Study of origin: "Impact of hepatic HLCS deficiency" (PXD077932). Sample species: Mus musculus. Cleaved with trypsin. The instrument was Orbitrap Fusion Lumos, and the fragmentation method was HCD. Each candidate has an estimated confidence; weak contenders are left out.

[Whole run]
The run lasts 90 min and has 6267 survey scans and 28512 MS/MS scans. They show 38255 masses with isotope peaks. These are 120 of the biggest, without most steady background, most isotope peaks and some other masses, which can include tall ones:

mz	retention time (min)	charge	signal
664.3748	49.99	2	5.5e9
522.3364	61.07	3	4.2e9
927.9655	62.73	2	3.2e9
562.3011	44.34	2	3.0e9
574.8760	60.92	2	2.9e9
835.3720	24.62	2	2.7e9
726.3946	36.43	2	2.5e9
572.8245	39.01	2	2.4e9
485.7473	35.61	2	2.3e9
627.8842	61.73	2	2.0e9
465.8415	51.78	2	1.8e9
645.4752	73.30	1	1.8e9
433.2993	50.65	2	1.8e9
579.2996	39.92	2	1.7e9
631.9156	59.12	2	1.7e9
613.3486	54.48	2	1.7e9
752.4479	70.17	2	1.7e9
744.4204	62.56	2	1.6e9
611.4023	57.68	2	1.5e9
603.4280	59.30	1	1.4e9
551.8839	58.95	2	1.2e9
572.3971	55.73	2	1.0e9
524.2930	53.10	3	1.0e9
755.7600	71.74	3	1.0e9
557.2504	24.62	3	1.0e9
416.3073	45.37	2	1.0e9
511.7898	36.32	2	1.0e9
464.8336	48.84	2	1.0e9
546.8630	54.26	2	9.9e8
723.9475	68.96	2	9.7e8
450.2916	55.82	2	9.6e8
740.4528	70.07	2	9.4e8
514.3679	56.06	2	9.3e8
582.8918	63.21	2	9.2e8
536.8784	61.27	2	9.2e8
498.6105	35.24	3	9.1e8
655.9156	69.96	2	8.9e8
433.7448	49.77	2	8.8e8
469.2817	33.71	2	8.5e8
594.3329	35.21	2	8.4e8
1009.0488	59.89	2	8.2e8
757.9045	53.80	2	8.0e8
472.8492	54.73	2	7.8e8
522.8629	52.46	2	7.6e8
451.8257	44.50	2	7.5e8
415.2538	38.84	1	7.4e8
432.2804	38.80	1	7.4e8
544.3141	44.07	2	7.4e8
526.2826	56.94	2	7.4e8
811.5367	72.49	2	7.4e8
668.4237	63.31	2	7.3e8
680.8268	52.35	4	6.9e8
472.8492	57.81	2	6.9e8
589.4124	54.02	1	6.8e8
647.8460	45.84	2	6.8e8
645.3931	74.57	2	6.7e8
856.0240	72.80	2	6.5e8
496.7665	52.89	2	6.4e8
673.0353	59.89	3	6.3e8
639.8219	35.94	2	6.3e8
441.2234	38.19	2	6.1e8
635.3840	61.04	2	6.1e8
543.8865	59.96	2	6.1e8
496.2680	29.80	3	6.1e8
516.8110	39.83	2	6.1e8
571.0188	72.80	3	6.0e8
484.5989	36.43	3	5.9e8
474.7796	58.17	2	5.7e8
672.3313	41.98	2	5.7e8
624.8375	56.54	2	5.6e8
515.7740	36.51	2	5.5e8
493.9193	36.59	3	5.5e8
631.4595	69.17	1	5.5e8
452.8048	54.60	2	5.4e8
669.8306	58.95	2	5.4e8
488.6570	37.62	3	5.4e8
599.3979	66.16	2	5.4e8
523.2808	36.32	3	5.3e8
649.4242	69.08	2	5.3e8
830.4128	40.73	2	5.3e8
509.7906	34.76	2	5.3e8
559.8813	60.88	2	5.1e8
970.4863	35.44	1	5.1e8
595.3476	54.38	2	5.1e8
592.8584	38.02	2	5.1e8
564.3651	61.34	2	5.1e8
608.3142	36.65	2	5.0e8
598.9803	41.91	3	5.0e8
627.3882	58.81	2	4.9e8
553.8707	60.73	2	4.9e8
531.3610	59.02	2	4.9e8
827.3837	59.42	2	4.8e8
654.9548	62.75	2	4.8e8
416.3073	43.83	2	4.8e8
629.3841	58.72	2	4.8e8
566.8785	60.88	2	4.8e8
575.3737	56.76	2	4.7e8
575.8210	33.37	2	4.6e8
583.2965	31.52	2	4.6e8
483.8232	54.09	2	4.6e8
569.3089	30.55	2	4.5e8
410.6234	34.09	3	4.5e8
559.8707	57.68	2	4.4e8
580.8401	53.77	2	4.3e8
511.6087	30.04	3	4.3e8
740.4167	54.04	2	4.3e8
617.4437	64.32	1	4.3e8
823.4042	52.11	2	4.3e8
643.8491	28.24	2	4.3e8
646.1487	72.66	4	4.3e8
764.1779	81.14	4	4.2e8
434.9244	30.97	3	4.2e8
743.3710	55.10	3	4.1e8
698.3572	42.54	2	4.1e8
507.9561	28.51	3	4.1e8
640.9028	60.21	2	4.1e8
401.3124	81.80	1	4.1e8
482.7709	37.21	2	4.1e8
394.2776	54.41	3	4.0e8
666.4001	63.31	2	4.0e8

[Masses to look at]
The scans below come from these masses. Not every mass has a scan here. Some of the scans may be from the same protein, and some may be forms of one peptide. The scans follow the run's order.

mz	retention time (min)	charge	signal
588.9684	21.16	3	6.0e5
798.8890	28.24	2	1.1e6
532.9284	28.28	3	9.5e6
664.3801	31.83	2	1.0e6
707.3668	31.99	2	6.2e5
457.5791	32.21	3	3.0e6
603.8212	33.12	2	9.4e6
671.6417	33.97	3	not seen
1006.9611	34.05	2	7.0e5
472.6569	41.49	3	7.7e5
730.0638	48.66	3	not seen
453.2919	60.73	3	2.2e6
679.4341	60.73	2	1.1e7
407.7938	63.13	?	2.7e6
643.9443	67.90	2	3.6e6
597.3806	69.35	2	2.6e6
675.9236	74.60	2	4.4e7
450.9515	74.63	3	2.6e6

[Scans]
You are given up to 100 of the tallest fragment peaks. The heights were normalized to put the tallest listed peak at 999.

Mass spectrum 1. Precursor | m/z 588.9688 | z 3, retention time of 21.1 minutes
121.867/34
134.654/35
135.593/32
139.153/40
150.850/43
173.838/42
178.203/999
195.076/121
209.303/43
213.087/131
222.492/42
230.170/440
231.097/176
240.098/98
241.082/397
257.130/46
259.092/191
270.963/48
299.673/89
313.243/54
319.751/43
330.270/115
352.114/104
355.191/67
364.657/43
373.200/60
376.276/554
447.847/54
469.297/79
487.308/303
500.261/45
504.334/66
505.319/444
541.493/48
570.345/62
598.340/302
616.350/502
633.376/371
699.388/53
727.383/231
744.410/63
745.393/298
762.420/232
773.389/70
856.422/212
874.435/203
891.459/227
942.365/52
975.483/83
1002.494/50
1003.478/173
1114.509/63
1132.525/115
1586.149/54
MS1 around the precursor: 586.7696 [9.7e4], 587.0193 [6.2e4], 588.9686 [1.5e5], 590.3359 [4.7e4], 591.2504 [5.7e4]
Identified fragments: whole tag (230.170); a2 (231.097); b2-H2O (241.082); b2 (259.092); b3-H2O 2+ (299.673); b4 2+ (373.200); y1 (376.276); y2-H2O (487.308); y2 (505.319); b3-H2O (598.340); b3 (616.350); y3 (633.376); b4-H2O (727.383); y4-H2O (744.410); b4 (745.393); y4 (762.420); b5-H2O (856.422); b5 (874.435); y5 (891.459); a6 (975.483); y6-H2O (1002.494); b6 (1003.478); b7-H2O (1114.509); b7 (1132.525)
Rank 1: EEK[TMT6plex]EEEEQEK[TMT6plex]
Reliability: confident

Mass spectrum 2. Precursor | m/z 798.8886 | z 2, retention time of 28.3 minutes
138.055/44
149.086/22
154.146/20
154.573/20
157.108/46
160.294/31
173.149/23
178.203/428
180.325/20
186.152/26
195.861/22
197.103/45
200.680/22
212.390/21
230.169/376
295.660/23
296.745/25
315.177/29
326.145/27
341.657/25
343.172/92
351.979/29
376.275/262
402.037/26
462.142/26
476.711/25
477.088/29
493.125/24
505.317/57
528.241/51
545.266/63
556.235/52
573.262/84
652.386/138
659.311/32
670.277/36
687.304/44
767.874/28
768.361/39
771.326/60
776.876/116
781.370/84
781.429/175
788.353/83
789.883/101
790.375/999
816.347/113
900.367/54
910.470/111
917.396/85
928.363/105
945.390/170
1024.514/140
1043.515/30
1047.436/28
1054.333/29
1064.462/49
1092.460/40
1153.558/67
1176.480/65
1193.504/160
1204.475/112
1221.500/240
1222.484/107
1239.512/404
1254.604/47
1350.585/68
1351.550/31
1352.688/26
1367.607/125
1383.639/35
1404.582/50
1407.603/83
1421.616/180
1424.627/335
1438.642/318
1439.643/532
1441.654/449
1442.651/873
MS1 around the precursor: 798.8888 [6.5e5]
Identified fragments: b2-NH3 (197.103); whole tag (230.169); a3 (315.177); b3-NH3 (326.145); b3 (343.172); y1 (376.275); y2 (505.317); a5 (545.266); b5-NH3 (556.235); b5 (573.262); y3 (652.386); a6 (659.311); b6-NH3 (670.277); b6 (687.304); y4 (781.429); a7 (788.353); prec-H2O 2+ (789.883); prec-NH3 2+ (790.375); b7 (816.347); y5 (910.470); a8 (917.396); b8-NH3 (928.363); b8 (945.390); y6 (1024.514); a9 (1064.462); b9 (1092.460); y7 (1153.558); a10 (1193.504); b10-NH3 (1204.475); b10 (1221.500); y8 (1254.604); y9 (1383.639)
Rank 1: RGETENEEFEK[TMT6plex]
Reliability: confident

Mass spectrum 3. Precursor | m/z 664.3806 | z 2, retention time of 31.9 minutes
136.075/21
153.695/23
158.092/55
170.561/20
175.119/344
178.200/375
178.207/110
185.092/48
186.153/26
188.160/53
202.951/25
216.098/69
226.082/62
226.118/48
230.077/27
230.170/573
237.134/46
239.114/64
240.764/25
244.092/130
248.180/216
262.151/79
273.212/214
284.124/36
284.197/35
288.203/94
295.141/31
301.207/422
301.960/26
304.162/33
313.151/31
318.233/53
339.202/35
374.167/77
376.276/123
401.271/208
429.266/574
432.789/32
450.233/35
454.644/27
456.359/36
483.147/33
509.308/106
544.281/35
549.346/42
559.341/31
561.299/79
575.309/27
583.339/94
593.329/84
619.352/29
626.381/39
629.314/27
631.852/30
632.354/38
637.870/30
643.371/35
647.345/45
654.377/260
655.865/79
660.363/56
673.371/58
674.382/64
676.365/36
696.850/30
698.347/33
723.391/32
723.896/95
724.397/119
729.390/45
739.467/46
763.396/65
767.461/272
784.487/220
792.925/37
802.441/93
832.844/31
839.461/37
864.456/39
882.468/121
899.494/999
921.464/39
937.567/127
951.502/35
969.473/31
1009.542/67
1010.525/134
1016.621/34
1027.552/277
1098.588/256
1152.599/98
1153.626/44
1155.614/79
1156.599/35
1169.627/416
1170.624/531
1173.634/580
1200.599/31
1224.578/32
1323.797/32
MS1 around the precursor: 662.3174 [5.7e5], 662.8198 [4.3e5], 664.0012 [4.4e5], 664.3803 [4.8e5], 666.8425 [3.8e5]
Identified fragments: nothing assigned
Rank 1: none found

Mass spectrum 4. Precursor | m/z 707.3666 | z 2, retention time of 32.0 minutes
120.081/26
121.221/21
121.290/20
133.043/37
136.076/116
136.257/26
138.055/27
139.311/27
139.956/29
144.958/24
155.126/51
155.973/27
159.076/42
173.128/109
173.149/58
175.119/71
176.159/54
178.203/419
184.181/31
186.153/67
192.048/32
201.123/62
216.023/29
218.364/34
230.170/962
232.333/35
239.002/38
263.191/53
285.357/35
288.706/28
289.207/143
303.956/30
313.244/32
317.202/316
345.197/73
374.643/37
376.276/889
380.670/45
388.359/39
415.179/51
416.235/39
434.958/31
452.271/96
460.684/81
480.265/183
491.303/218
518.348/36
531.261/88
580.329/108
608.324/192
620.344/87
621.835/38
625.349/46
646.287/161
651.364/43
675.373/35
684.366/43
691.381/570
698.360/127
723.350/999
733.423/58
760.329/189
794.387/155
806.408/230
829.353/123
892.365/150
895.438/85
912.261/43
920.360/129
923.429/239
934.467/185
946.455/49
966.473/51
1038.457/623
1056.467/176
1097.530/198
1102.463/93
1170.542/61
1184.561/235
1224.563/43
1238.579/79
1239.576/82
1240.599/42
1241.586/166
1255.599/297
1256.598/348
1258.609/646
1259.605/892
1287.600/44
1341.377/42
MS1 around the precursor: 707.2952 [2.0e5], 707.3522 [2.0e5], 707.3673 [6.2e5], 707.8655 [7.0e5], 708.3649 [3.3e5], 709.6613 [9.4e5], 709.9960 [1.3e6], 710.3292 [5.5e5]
Identified fragments: imm. Y (136.076); whole tag (230.170); a1 (289.207); b1 (317.202); y1 (376.276); a2 (452.271); b2 (480.265); y2 (491.303); a3 (580.329); b3 (608.324); y3 (620.344); y4 (691.381); prec-H2O 2+ (698.360); b4 (723.350); b5 (794.387); y5 (806.408); a6 (895.438); b6 (923.429); y6 (934.467); b7 (1038.457); y7 (1097.530)
Rank 1: [TMT6plex]-SYQDAEDK[TMT6plex]
Reliability: confident

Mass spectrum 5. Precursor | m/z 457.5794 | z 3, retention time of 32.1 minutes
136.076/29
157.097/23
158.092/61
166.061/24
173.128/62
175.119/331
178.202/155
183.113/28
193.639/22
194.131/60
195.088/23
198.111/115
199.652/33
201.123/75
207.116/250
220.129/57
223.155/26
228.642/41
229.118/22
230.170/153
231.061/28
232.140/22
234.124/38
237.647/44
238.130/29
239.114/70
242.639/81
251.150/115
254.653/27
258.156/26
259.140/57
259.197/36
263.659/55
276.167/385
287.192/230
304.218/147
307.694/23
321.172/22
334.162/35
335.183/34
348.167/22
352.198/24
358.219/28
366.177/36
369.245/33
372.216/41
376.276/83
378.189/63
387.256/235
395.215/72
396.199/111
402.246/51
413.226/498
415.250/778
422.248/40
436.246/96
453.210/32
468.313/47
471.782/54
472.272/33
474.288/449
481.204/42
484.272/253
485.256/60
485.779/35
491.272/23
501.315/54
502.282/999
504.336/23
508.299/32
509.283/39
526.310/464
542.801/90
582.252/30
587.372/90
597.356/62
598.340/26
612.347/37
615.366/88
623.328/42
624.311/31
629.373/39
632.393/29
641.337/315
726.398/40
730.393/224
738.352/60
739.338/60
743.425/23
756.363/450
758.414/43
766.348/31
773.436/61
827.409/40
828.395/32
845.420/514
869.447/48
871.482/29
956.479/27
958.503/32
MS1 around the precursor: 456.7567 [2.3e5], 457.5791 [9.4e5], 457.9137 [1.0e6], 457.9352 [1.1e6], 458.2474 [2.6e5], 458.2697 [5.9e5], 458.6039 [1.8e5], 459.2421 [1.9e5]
Identified fragments: y1-NH3 (158.092); SL-CO internal (173.128); y1 (175.119); SL-H2O internal (183.113); y3-H2O 2+ (198.111); SL internal (201.123); y3 2+ (207.116); LH-CO internal (223.155); LD internal (229.118); whole tag (230.170); DD internal (231.061); HT internal (239.114); LH internal (251.150); y4-H2O 2+ (254.653); y2-H2O (258.156); y2-NH3 (259.140); a1 (259.197); y4 2+ (263.659); y2 (276.167); b1 (287.192); y5 2+ (321.172); LHT internal (352.198); DLH internal (366.177); a2 (387.256); y3-H2O (395.215); y3-NH3 (396.199); y3 (413.226); b2 (415.250); a3 (474.288); DDLH internal (481.204); b3-H2O (484.272); b3-NH3 (485.256); b3 (502.282); y4-H2O (508.299); y4-NH3 (509.283); y4 (526.310); a4 (587.372); b4-H2O (597.356); b4-NH3 (598.340); b4 (615.366); y5-H2O (623.328); y5-NH3 (624.311); y5 (641.337); b5 (730.393); y6-H2O (738.352); y6-NH3 (739.338); y6 (756.363); b6-H2O (827.409); b6-NH3 (828.395); b6 (845.420); y7 (869.447); y8 (956.479); b7 (958.503)
Rank 1: [TMT6plex]-GQSLDDLHTR
Reliability: confident

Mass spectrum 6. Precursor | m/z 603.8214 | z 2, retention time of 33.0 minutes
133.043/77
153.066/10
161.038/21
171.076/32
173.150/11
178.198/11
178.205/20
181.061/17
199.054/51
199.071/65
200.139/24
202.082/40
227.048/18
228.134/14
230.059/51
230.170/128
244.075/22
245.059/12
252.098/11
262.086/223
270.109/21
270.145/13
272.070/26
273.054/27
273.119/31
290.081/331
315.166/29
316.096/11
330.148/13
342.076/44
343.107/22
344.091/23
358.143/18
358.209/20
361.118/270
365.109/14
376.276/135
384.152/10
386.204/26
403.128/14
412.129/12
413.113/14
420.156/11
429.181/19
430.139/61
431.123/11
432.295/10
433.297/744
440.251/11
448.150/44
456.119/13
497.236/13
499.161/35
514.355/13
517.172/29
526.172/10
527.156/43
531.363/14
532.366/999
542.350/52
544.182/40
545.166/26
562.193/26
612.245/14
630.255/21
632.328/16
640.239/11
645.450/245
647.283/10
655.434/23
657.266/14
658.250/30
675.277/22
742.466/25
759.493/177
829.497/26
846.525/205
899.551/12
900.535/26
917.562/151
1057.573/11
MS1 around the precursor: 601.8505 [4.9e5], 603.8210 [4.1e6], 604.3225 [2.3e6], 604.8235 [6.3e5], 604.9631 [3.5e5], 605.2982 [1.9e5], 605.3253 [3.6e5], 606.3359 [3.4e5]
Identified fragments: a1 (133.043); NI-CO internal (200.139); SN internal (202.082); NI internal (228.134); whole tag (230.170); a2 (262.086); b2-H2O (272.070); ASN internal (273.119); b2 (290.081); SNI internal (315.166); b3-H2O (343.107); b3 (361.118); y1 (376.276); ASNI internal (386.204); a4 (420.156); b4-H2O (430.139); y2 (433.297); b4 (448.150); y3-H2O (514.355); y3 (532.366); b5-H2O (544.182); b5-NH3 (545.166); b5 (562.193); y4 (645.450); a6 (647.283); b6-H2O (657.266); b6-NH3 (658.250); b6 (675.277); y5-NH3 (742.466); y5 (759.493); y6-NH3 (829.497); y6 (846.525); y7-H2O (899.551); y7-NH3 (900.535); y7 (917.562)
Rank 1: C[Carbamidomethyl]EASNIVGK[TMT6plex]
Reliability: confident

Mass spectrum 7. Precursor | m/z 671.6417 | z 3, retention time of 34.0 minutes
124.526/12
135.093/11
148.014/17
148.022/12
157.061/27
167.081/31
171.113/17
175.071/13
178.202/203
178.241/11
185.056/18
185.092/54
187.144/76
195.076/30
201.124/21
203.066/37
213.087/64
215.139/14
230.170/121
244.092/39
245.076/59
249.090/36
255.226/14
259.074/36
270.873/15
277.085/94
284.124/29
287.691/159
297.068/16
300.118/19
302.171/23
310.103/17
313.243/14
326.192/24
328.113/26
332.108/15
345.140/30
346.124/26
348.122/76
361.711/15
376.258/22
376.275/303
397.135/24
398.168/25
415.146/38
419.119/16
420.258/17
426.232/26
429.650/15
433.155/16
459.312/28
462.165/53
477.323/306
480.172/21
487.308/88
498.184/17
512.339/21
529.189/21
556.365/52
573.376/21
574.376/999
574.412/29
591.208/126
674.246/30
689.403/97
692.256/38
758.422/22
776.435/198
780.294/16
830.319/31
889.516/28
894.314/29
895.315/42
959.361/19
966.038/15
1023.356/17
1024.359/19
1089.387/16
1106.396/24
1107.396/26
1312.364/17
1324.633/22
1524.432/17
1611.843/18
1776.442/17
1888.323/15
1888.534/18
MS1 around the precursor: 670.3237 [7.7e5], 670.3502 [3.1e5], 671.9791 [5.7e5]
Identified fragments: SD-CO internal (175.071); SD-H2O internal (185.056); TI-CO internal (187.144); IS internal (201.124); SD internal (203.066); b2-CH4SO (213.087); TI internal (215.139); whole tag (230.170); NE internal (244.092); DE internal (245.076); a2 (249.090); b2-H2O (259.074); b2 (277.085); b3-CH4SO (284.124); y3 2+ (287.691); SDP internal (300.118); TIS internal (302.171); DET-H2O internal (328.113); SDE internal (332.108); NET internal (345.140); DET internal (346.124); b3 (348.122); y1 (376.275); b4-CH4SO (398.168); ETSD internal (433.155); y2-H2O (459.312); b4 (462.165); y2 (477.323); y3-H2O (556.365); y3 (574.376); b5 (591.208); b6-H2O (674.246); y4 (689.403); b6 (692.256); y5-H2O (758.422); y5 (776.435); b8-CH4SO (830.319); y6 (889.516); b8 (894.314); b9-CH4SO (959.361); b9 (1023.356); b9 M+1 (1024.359); b10-H2O (1106.396); b10-H2O M+1 (1107.396)
Rank 1: M[Oxidation]EANETSDETISDPTK[TMT6plex]
Reliability: confident

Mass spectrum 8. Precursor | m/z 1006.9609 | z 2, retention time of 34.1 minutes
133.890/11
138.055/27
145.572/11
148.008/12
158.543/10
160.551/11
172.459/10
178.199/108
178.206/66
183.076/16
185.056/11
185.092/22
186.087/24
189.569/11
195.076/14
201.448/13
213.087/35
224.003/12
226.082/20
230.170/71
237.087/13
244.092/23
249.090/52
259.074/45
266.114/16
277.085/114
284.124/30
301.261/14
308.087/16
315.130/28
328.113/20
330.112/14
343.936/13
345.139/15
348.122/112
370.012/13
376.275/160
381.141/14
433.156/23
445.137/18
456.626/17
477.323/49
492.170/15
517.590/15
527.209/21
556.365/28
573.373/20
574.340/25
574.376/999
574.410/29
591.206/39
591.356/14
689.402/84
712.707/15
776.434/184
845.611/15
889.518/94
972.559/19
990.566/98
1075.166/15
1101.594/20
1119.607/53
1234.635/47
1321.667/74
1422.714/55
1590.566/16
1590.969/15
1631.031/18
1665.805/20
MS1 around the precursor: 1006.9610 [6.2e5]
The same neutral mass as scan 7, in a different charge state and at about the same time. Recurring here: scan 7's b3, b5, y1, y2, y3, y4, y5 and y6.
Identified fragments: AN internal (186.087); b2-CH4SO (213.087); NE-H2O internal (226.082); whole tag (230.170); NE internal (244.092); a2 (249.090); b2-H2O (259.074); b2 (277.085); b3-CH4SO (284.124); EAN internal (315.130); b3-H2O (330.112); NET internal (345.139); b3 (348.122); y1 (376.275); ETSD internal (433.156); b4-NH3 (445.137); y2 (477.323); b5-CH4SO (527.209); y3-H2O (556.365); y3 (574.376); b5 (591.206); y4 (689.402); y5 (776.434); y6 (889.518); y7-H2O (972.559); y7 (990.566); y8-H2O (1101.594); y8 (1119.607); y9 (1234.635); y10 (1321.667); y11 (1422.714); y13 (1665.805)
Rank 1: M[Oxidation]EANETSDETISDPTK[TMT6plex]
Reliability: confident

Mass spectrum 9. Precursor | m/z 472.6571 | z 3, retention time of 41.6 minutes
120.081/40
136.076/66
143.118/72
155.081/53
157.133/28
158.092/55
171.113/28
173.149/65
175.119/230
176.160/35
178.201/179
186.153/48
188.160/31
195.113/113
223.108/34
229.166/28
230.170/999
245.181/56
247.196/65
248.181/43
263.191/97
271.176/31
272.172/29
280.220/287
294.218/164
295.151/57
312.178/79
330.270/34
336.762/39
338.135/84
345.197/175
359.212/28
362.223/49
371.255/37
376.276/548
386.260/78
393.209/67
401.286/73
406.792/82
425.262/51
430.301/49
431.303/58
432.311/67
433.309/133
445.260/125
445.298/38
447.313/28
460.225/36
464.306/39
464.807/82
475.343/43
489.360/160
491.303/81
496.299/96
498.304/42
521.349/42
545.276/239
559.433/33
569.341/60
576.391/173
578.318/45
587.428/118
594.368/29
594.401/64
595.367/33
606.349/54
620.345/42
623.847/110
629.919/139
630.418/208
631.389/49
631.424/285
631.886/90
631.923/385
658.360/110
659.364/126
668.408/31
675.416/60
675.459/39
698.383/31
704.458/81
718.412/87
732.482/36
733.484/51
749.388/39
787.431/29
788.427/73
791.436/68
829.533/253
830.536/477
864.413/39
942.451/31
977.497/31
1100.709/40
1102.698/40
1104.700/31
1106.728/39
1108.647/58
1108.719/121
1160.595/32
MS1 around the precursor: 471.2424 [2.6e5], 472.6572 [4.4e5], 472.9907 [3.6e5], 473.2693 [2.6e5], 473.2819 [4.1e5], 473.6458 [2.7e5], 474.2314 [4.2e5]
Identified fragments: whole tag (230.170); y2 2+ (245.181); b1 2+ (294.218); b3 2+ (371.255); y1 (376.276); b5 2+ (464.306); y2 (489.360); a1 (559.433); y3 (576.391); b1 (587.428); y4 (675.459); y5 (732.482); y6 (829.533)
Rank 1: [TMT6plex]-K[TMT6plex]PGVSLK[TMT6plex]
Reliability: confident

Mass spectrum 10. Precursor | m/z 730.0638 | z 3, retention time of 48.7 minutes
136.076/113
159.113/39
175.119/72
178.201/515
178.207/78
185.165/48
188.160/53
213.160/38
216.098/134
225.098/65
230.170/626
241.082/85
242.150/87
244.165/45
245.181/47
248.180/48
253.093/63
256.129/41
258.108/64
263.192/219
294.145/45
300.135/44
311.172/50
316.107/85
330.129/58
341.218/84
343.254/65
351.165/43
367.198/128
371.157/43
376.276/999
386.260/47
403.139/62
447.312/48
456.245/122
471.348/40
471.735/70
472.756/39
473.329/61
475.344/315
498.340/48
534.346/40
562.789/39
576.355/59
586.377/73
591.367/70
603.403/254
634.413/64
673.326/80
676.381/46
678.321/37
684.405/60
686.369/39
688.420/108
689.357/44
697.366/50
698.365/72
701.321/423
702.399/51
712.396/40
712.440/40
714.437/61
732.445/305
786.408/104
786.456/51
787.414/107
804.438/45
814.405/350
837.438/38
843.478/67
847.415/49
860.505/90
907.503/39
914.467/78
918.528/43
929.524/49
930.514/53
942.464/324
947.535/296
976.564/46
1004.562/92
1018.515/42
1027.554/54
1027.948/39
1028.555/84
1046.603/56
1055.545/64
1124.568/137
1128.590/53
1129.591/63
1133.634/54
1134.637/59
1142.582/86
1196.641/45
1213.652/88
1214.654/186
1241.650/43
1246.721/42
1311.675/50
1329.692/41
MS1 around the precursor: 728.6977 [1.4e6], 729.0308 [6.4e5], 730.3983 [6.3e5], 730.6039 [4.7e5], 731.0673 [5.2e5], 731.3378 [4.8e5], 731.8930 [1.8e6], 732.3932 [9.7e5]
Identified fragments: SQ internal (216.098); whole tag (230.170); LQ internal (242.150); QE internal (258.108); b6 2+ (351.165); y1 (376.276); b8 2+ (471.735); y2 (475.344); b10-H2O 2+ (562.789); y3-NH3 (586.377); y3 (603.403); a6 (673.326); b6 (701.321); y4-H2O (714.437); y4 (732.445); a7 (786.408); b7 (814.405); y5-NH3 (843.478); y5 (860.505); a8 (914.467); y6-H2O (929.524); y6-NH3 (930.514); b8 (942.464); y6 (947.535); a9 (1027.554); y7 (1046.603); b9 (1055.545); b10-H2O (1124.568); y8 (1133.634); y8 M+1 (1134.637); b10 (1142.582); a11 (1213.652); b11 (1241.650); y9 (1246.721)
Rank 1: QRDETALQLSVSQEQVK[TMT6plex]
Reliability: confident

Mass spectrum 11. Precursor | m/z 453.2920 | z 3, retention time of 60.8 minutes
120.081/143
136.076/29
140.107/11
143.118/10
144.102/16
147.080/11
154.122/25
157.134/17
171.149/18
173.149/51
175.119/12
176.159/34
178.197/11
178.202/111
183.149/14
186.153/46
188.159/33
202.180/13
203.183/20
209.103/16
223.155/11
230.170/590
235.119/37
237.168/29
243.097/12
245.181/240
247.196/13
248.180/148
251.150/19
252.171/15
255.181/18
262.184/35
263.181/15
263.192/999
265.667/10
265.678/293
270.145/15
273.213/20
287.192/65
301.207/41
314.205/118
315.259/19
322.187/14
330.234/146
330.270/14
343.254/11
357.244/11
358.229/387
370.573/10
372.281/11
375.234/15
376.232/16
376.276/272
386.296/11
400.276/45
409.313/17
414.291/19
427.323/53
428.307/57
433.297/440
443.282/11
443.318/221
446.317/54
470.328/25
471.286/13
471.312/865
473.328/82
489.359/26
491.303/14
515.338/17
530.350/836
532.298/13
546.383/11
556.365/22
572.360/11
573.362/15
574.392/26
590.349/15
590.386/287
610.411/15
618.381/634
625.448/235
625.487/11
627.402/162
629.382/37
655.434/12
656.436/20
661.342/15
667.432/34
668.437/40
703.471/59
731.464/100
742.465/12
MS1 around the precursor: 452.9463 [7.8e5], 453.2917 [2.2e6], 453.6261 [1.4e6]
Identified fragments: imm. F (120.081); whole tag (230.170); y3 2+ (265.678); b1 (287.192); y4 2+ (314.205); a2 (330.234); b2 (358.229); y1 (376.276); y2 (433.297); a3 (443.318); b3 (471.312); y3 (530.350); a4 (590.386); b4 (618.381); y4 (627.402); a5 (703.471); b5 (731.464)
Rank 1: [TMT6plex]-GALFLPPGK[TMT6plex]
Reliability: confident

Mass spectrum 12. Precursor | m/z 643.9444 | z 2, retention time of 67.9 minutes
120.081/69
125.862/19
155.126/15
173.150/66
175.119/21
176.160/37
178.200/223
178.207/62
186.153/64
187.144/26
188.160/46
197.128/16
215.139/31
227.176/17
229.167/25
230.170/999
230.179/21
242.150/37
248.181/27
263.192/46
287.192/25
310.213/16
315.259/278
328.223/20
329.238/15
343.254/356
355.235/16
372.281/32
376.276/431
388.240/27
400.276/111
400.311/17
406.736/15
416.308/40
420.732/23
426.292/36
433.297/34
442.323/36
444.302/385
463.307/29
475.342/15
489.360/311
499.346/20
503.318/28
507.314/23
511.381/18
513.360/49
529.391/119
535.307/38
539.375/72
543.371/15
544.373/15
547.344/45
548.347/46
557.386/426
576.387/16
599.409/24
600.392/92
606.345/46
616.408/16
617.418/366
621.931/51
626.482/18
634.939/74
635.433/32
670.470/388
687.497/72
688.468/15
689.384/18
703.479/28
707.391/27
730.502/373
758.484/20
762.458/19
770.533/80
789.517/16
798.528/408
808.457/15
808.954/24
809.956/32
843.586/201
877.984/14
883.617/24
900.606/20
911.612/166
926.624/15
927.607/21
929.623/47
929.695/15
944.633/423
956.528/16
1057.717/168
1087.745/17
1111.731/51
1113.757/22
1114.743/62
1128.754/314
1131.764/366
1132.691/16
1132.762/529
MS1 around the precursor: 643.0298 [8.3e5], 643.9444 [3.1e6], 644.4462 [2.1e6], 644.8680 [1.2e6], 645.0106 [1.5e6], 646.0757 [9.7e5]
Identified fragments: TL-CO internal (187.144); TL-H2O internal (197.128); TL internal (215.139); LL internal (227.176); whole tag (230.170); LQ internal (242.150); TLL-H2O internal (310.213); a1 (315.259); TLL internal (328.223); b1 (343.254); LLQ internal (355.235); y1 (376.276); a2 (416.308); b2-H2O (426.292); b2 (444.302); y2 (489.360); a3 (529.391); b3-H2O (539.375); b3 (557.386); y3-H2O (599.409); y3-NH3 (600.392); y3 (617.418); prec-H2O 2+ (634.939); prec-NH3 2+ (635.433); b4 (670.470); y4 (730.502); a5 (770.533); b5 (798.528); y5 (843.586); a6 (883.617); b6 (911.612); y6-H2O (926.624); y6-NH3 (927.607); y6 (944.633)
Rank 1: [TMT6plex]-LTLLQLK[TMT6plex]
Reliability: confident

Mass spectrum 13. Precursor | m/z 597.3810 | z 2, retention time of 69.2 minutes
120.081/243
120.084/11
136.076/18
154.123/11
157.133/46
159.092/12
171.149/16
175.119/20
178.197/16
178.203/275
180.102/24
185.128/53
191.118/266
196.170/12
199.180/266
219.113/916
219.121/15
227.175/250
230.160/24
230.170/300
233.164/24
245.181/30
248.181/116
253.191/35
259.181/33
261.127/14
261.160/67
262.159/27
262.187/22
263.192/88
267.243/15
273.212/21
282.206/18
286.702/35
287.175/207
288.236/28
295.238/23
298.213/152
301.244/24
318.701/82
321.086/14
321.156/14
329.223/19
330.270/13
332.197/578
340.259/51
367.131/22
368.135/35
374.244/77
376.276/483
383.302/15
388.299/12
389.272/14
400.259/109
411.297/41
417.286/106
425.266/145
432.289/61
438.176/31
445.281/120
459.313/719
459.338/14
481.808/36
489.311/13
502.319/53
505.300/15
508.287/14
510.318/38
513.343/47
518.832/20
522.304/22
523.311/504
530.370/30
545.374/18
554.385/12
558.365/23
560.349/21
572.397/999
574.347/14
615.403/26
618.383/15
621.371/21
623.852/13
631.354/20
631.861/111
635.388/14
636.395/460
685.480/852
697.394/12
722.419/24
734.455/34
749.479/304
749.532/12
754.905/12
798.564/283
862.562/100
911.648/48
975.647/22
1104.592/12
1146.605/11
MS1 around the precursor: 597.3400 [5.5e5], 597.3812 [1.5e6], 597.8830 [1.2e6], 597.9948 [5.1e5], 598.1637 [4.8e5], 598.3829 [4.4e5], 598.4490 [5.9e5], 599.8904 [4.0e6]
Identified fragments: imm. F (120.081); a2 (191.118); b2 (219.113); whole tag (230.170); ALL internal (298.213); b3 (332.197); LLL internal (340.259); y1 (376.276); ALLL internal (411.297); a4 (417.286); b4 (445.281); y2-CH4SO (459.313); y2-H2O (505.300); y2 (523.311); a5 (530.370); b5 (558.365); y3-CH4SO (572.397); y3-H2O (618.383); y3 (636.395); y4-CH4SO (685.480); y4 (749.479); y5-CH4SO (798.564); y5 (862.562); y6-CH4SO (911.648); y6 (975.647)
Rank 1: FALLLLM[Oxidation]K[TMT6plex]
Reliability: confident

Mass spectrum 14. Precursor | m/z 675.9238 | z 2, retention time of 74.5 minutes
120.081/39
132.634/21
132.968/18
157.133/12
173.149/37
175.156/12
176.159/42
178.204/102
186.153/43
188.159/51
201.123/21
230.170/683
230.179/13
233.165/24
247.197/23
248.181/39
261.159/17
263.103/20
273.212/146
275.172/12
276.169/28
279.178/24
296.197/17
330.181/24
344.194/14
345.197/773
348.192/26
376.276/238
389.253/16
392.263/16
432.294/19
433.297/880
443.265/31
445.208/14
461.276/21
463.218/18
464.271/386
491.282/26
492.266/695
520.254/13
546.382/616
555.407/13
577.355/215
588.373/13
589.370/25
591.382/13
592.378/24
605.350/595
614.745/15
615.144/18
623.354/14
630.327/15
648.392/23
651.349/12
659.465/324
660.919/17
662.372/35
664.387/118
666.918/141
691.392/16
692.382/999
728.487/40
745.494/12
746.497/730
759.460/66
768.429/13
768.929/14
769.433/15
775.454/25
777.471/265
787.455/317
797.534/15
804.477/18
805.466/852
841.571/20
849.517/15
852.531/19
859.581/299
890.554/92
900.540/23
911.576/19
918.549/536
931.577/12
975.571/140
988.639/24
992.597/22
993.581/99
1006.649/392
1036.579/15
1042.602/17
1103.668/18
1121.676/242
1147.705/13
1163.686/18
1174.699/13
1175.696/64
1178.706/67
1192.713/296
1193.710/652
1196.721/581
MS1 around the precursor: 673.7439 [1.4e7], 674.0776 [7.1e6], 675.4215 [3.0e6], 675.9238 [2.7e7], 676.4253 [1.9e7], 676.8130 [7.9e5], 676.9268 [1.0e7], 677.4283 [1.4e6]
Identified fragments: imm. F (120.081); LS internal (201.123); whole tag (230.170); FL-CO internal (233.165); FL internal (261.159); FLS-H2O internal (330.181); b1 (345.197); FLS internal (348.192); y1 (376.276); y2 (433.297); FLSL internal (461.276); a2 (464.271); b2 (492.266); y3 (546.382); a3 (577.355); b3 (605.350); y4 (659.465); a4 (664.387); prec-H2O 2+ (666.918); b4 (692.382); y5-H2O (728.487); y5 (746.497); a5 (777.471); b5-H2O (787.455); b5 (805.466); y6-H2O (841.571); y6 (859.581); a6 (890.554); b6-H2O (900.540); b6 (918.549); b7 (975.571); y7-H2O (988.639); y7 (1006.649)
Rank 1: [TMT6plex]-DFLSLIGK[TMT6plex]
Reliability: confident

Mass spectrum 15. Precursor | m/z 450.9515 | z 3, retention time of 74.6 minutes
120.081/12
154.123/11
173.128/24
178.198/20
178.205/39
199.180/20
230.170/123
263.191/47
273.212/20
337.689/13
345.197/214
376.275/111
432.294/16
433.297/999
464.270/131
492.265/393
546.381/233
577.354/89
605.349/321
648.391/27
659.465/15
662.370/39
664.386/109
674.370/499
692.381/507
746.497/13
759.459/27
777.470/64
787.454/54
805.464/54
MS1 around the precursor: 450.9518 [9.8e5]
The same neutral mass as scan 14, in a different charge state and at about the same time. Shared peaks include that scan's b3, b4, b5, y1, y2, y3, y4 and y5.
Identified fragments: imm. F (120.081); whole tag (230.170); b1 (345.197); y1 (376.275); y2 (433.297); a2 (464.270); b2 (492.265); y3 (546.381); a3 (577.354); b3 (605.349); y4 (659.465); a4 (664.386); b4-H2O (674.370); b4 (692.381); y5 (746.497); a5 (777.470); b5-H2O (787.454); b5 (805.464)
Rank 1: [TMT6plex]-DFLSLIGK[TMT6plex]
Reliability: confident

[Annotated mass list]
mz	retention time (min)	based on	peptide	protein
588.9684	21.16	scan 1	EEK[TMT6plex]EEEEQEK[TMT6plex]	Cald1
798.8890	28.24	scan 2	RGETENEEFEK[TMT6plex]	Cald1
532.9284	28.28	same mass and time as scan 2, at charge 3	RGETENEEFEK[TMT6plex]	Cald1
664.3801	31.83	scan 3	unknown	-
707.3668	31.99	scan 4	[TMT6plex]-SYQDAEDK[TMT6plex]	Cald1
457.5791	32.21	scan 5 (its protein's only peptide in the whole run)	[TMT6plex]-GQSLDDLHTR	Golga3 (rests on one peptide)
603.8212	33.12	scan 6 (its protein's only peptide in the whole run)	C[Carbamidomethyl]EASNIVGK[TMT6plex]	Cadm1 (rests on one peptide)
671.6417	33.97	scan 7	M[Oxidation]EANETSDETISDPTK[TMT6plex]	Zc3h11a
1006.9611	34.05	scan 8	M[Oxidation]EANETSDETISDPTK[TMT6plex]	Zc3h11a
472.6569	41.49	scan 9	[TMT6plex]-K[TMT6plex]PGVSLK[TMT6plex]	Zc3h11a
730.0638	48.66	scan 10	QRDETALQLSVSQEQVK[TMT6plex]	Trip11
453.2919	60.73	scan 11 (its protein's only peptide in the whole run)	[TMT6plex]-GALFLPPGK[TMT6plex]	Acnat1 (or a close relative) (rests on one peptide)
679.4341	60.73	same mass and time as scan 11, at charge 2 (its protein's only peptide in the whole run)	[TMT6plex]-GALFLPPGK[TMT6plex]	Acnat1 (or a close relative) (rests on one peptide)
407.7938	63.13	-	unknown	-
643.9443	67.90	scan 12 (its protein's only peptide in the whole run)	[TMT6plex]-LTLLQLK[TMT6plex]	Plbd2 (rests on one peptide)
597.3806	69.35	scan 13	FALLLLM[Oxidation]K[TMT6plex]	Cyp2c40
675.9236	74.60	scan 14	[TMT6plex]-DFLSLIGK[TMT6plex]	Cyp2c40
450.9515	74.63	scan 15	[TMT6plex]-DFLSLIGK[TMT6plex]	Cyp2c40

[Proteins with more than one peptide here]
- Scans 1, 2 and 4: 3 peptides of Caldesmon 1 (Cald1, E9QA16). These scans cover residues 176-183, 186-195 and 287-297 of its 536 residues.
- Scans 7, 8 and 9: 2 peptides of Zinc finger CCCH domain-containing protein 11A (Zc3h11a, Q6NZF1). These scans cover residues 199-205 and 515-530 of its 792 residues.
- Scans 13, 14 and 15: 2 peptides of Cytochrome P450 2C40 (Cyp2c40, P56657). These scans cover residues 193-200 and 308-315 of its 491 residues.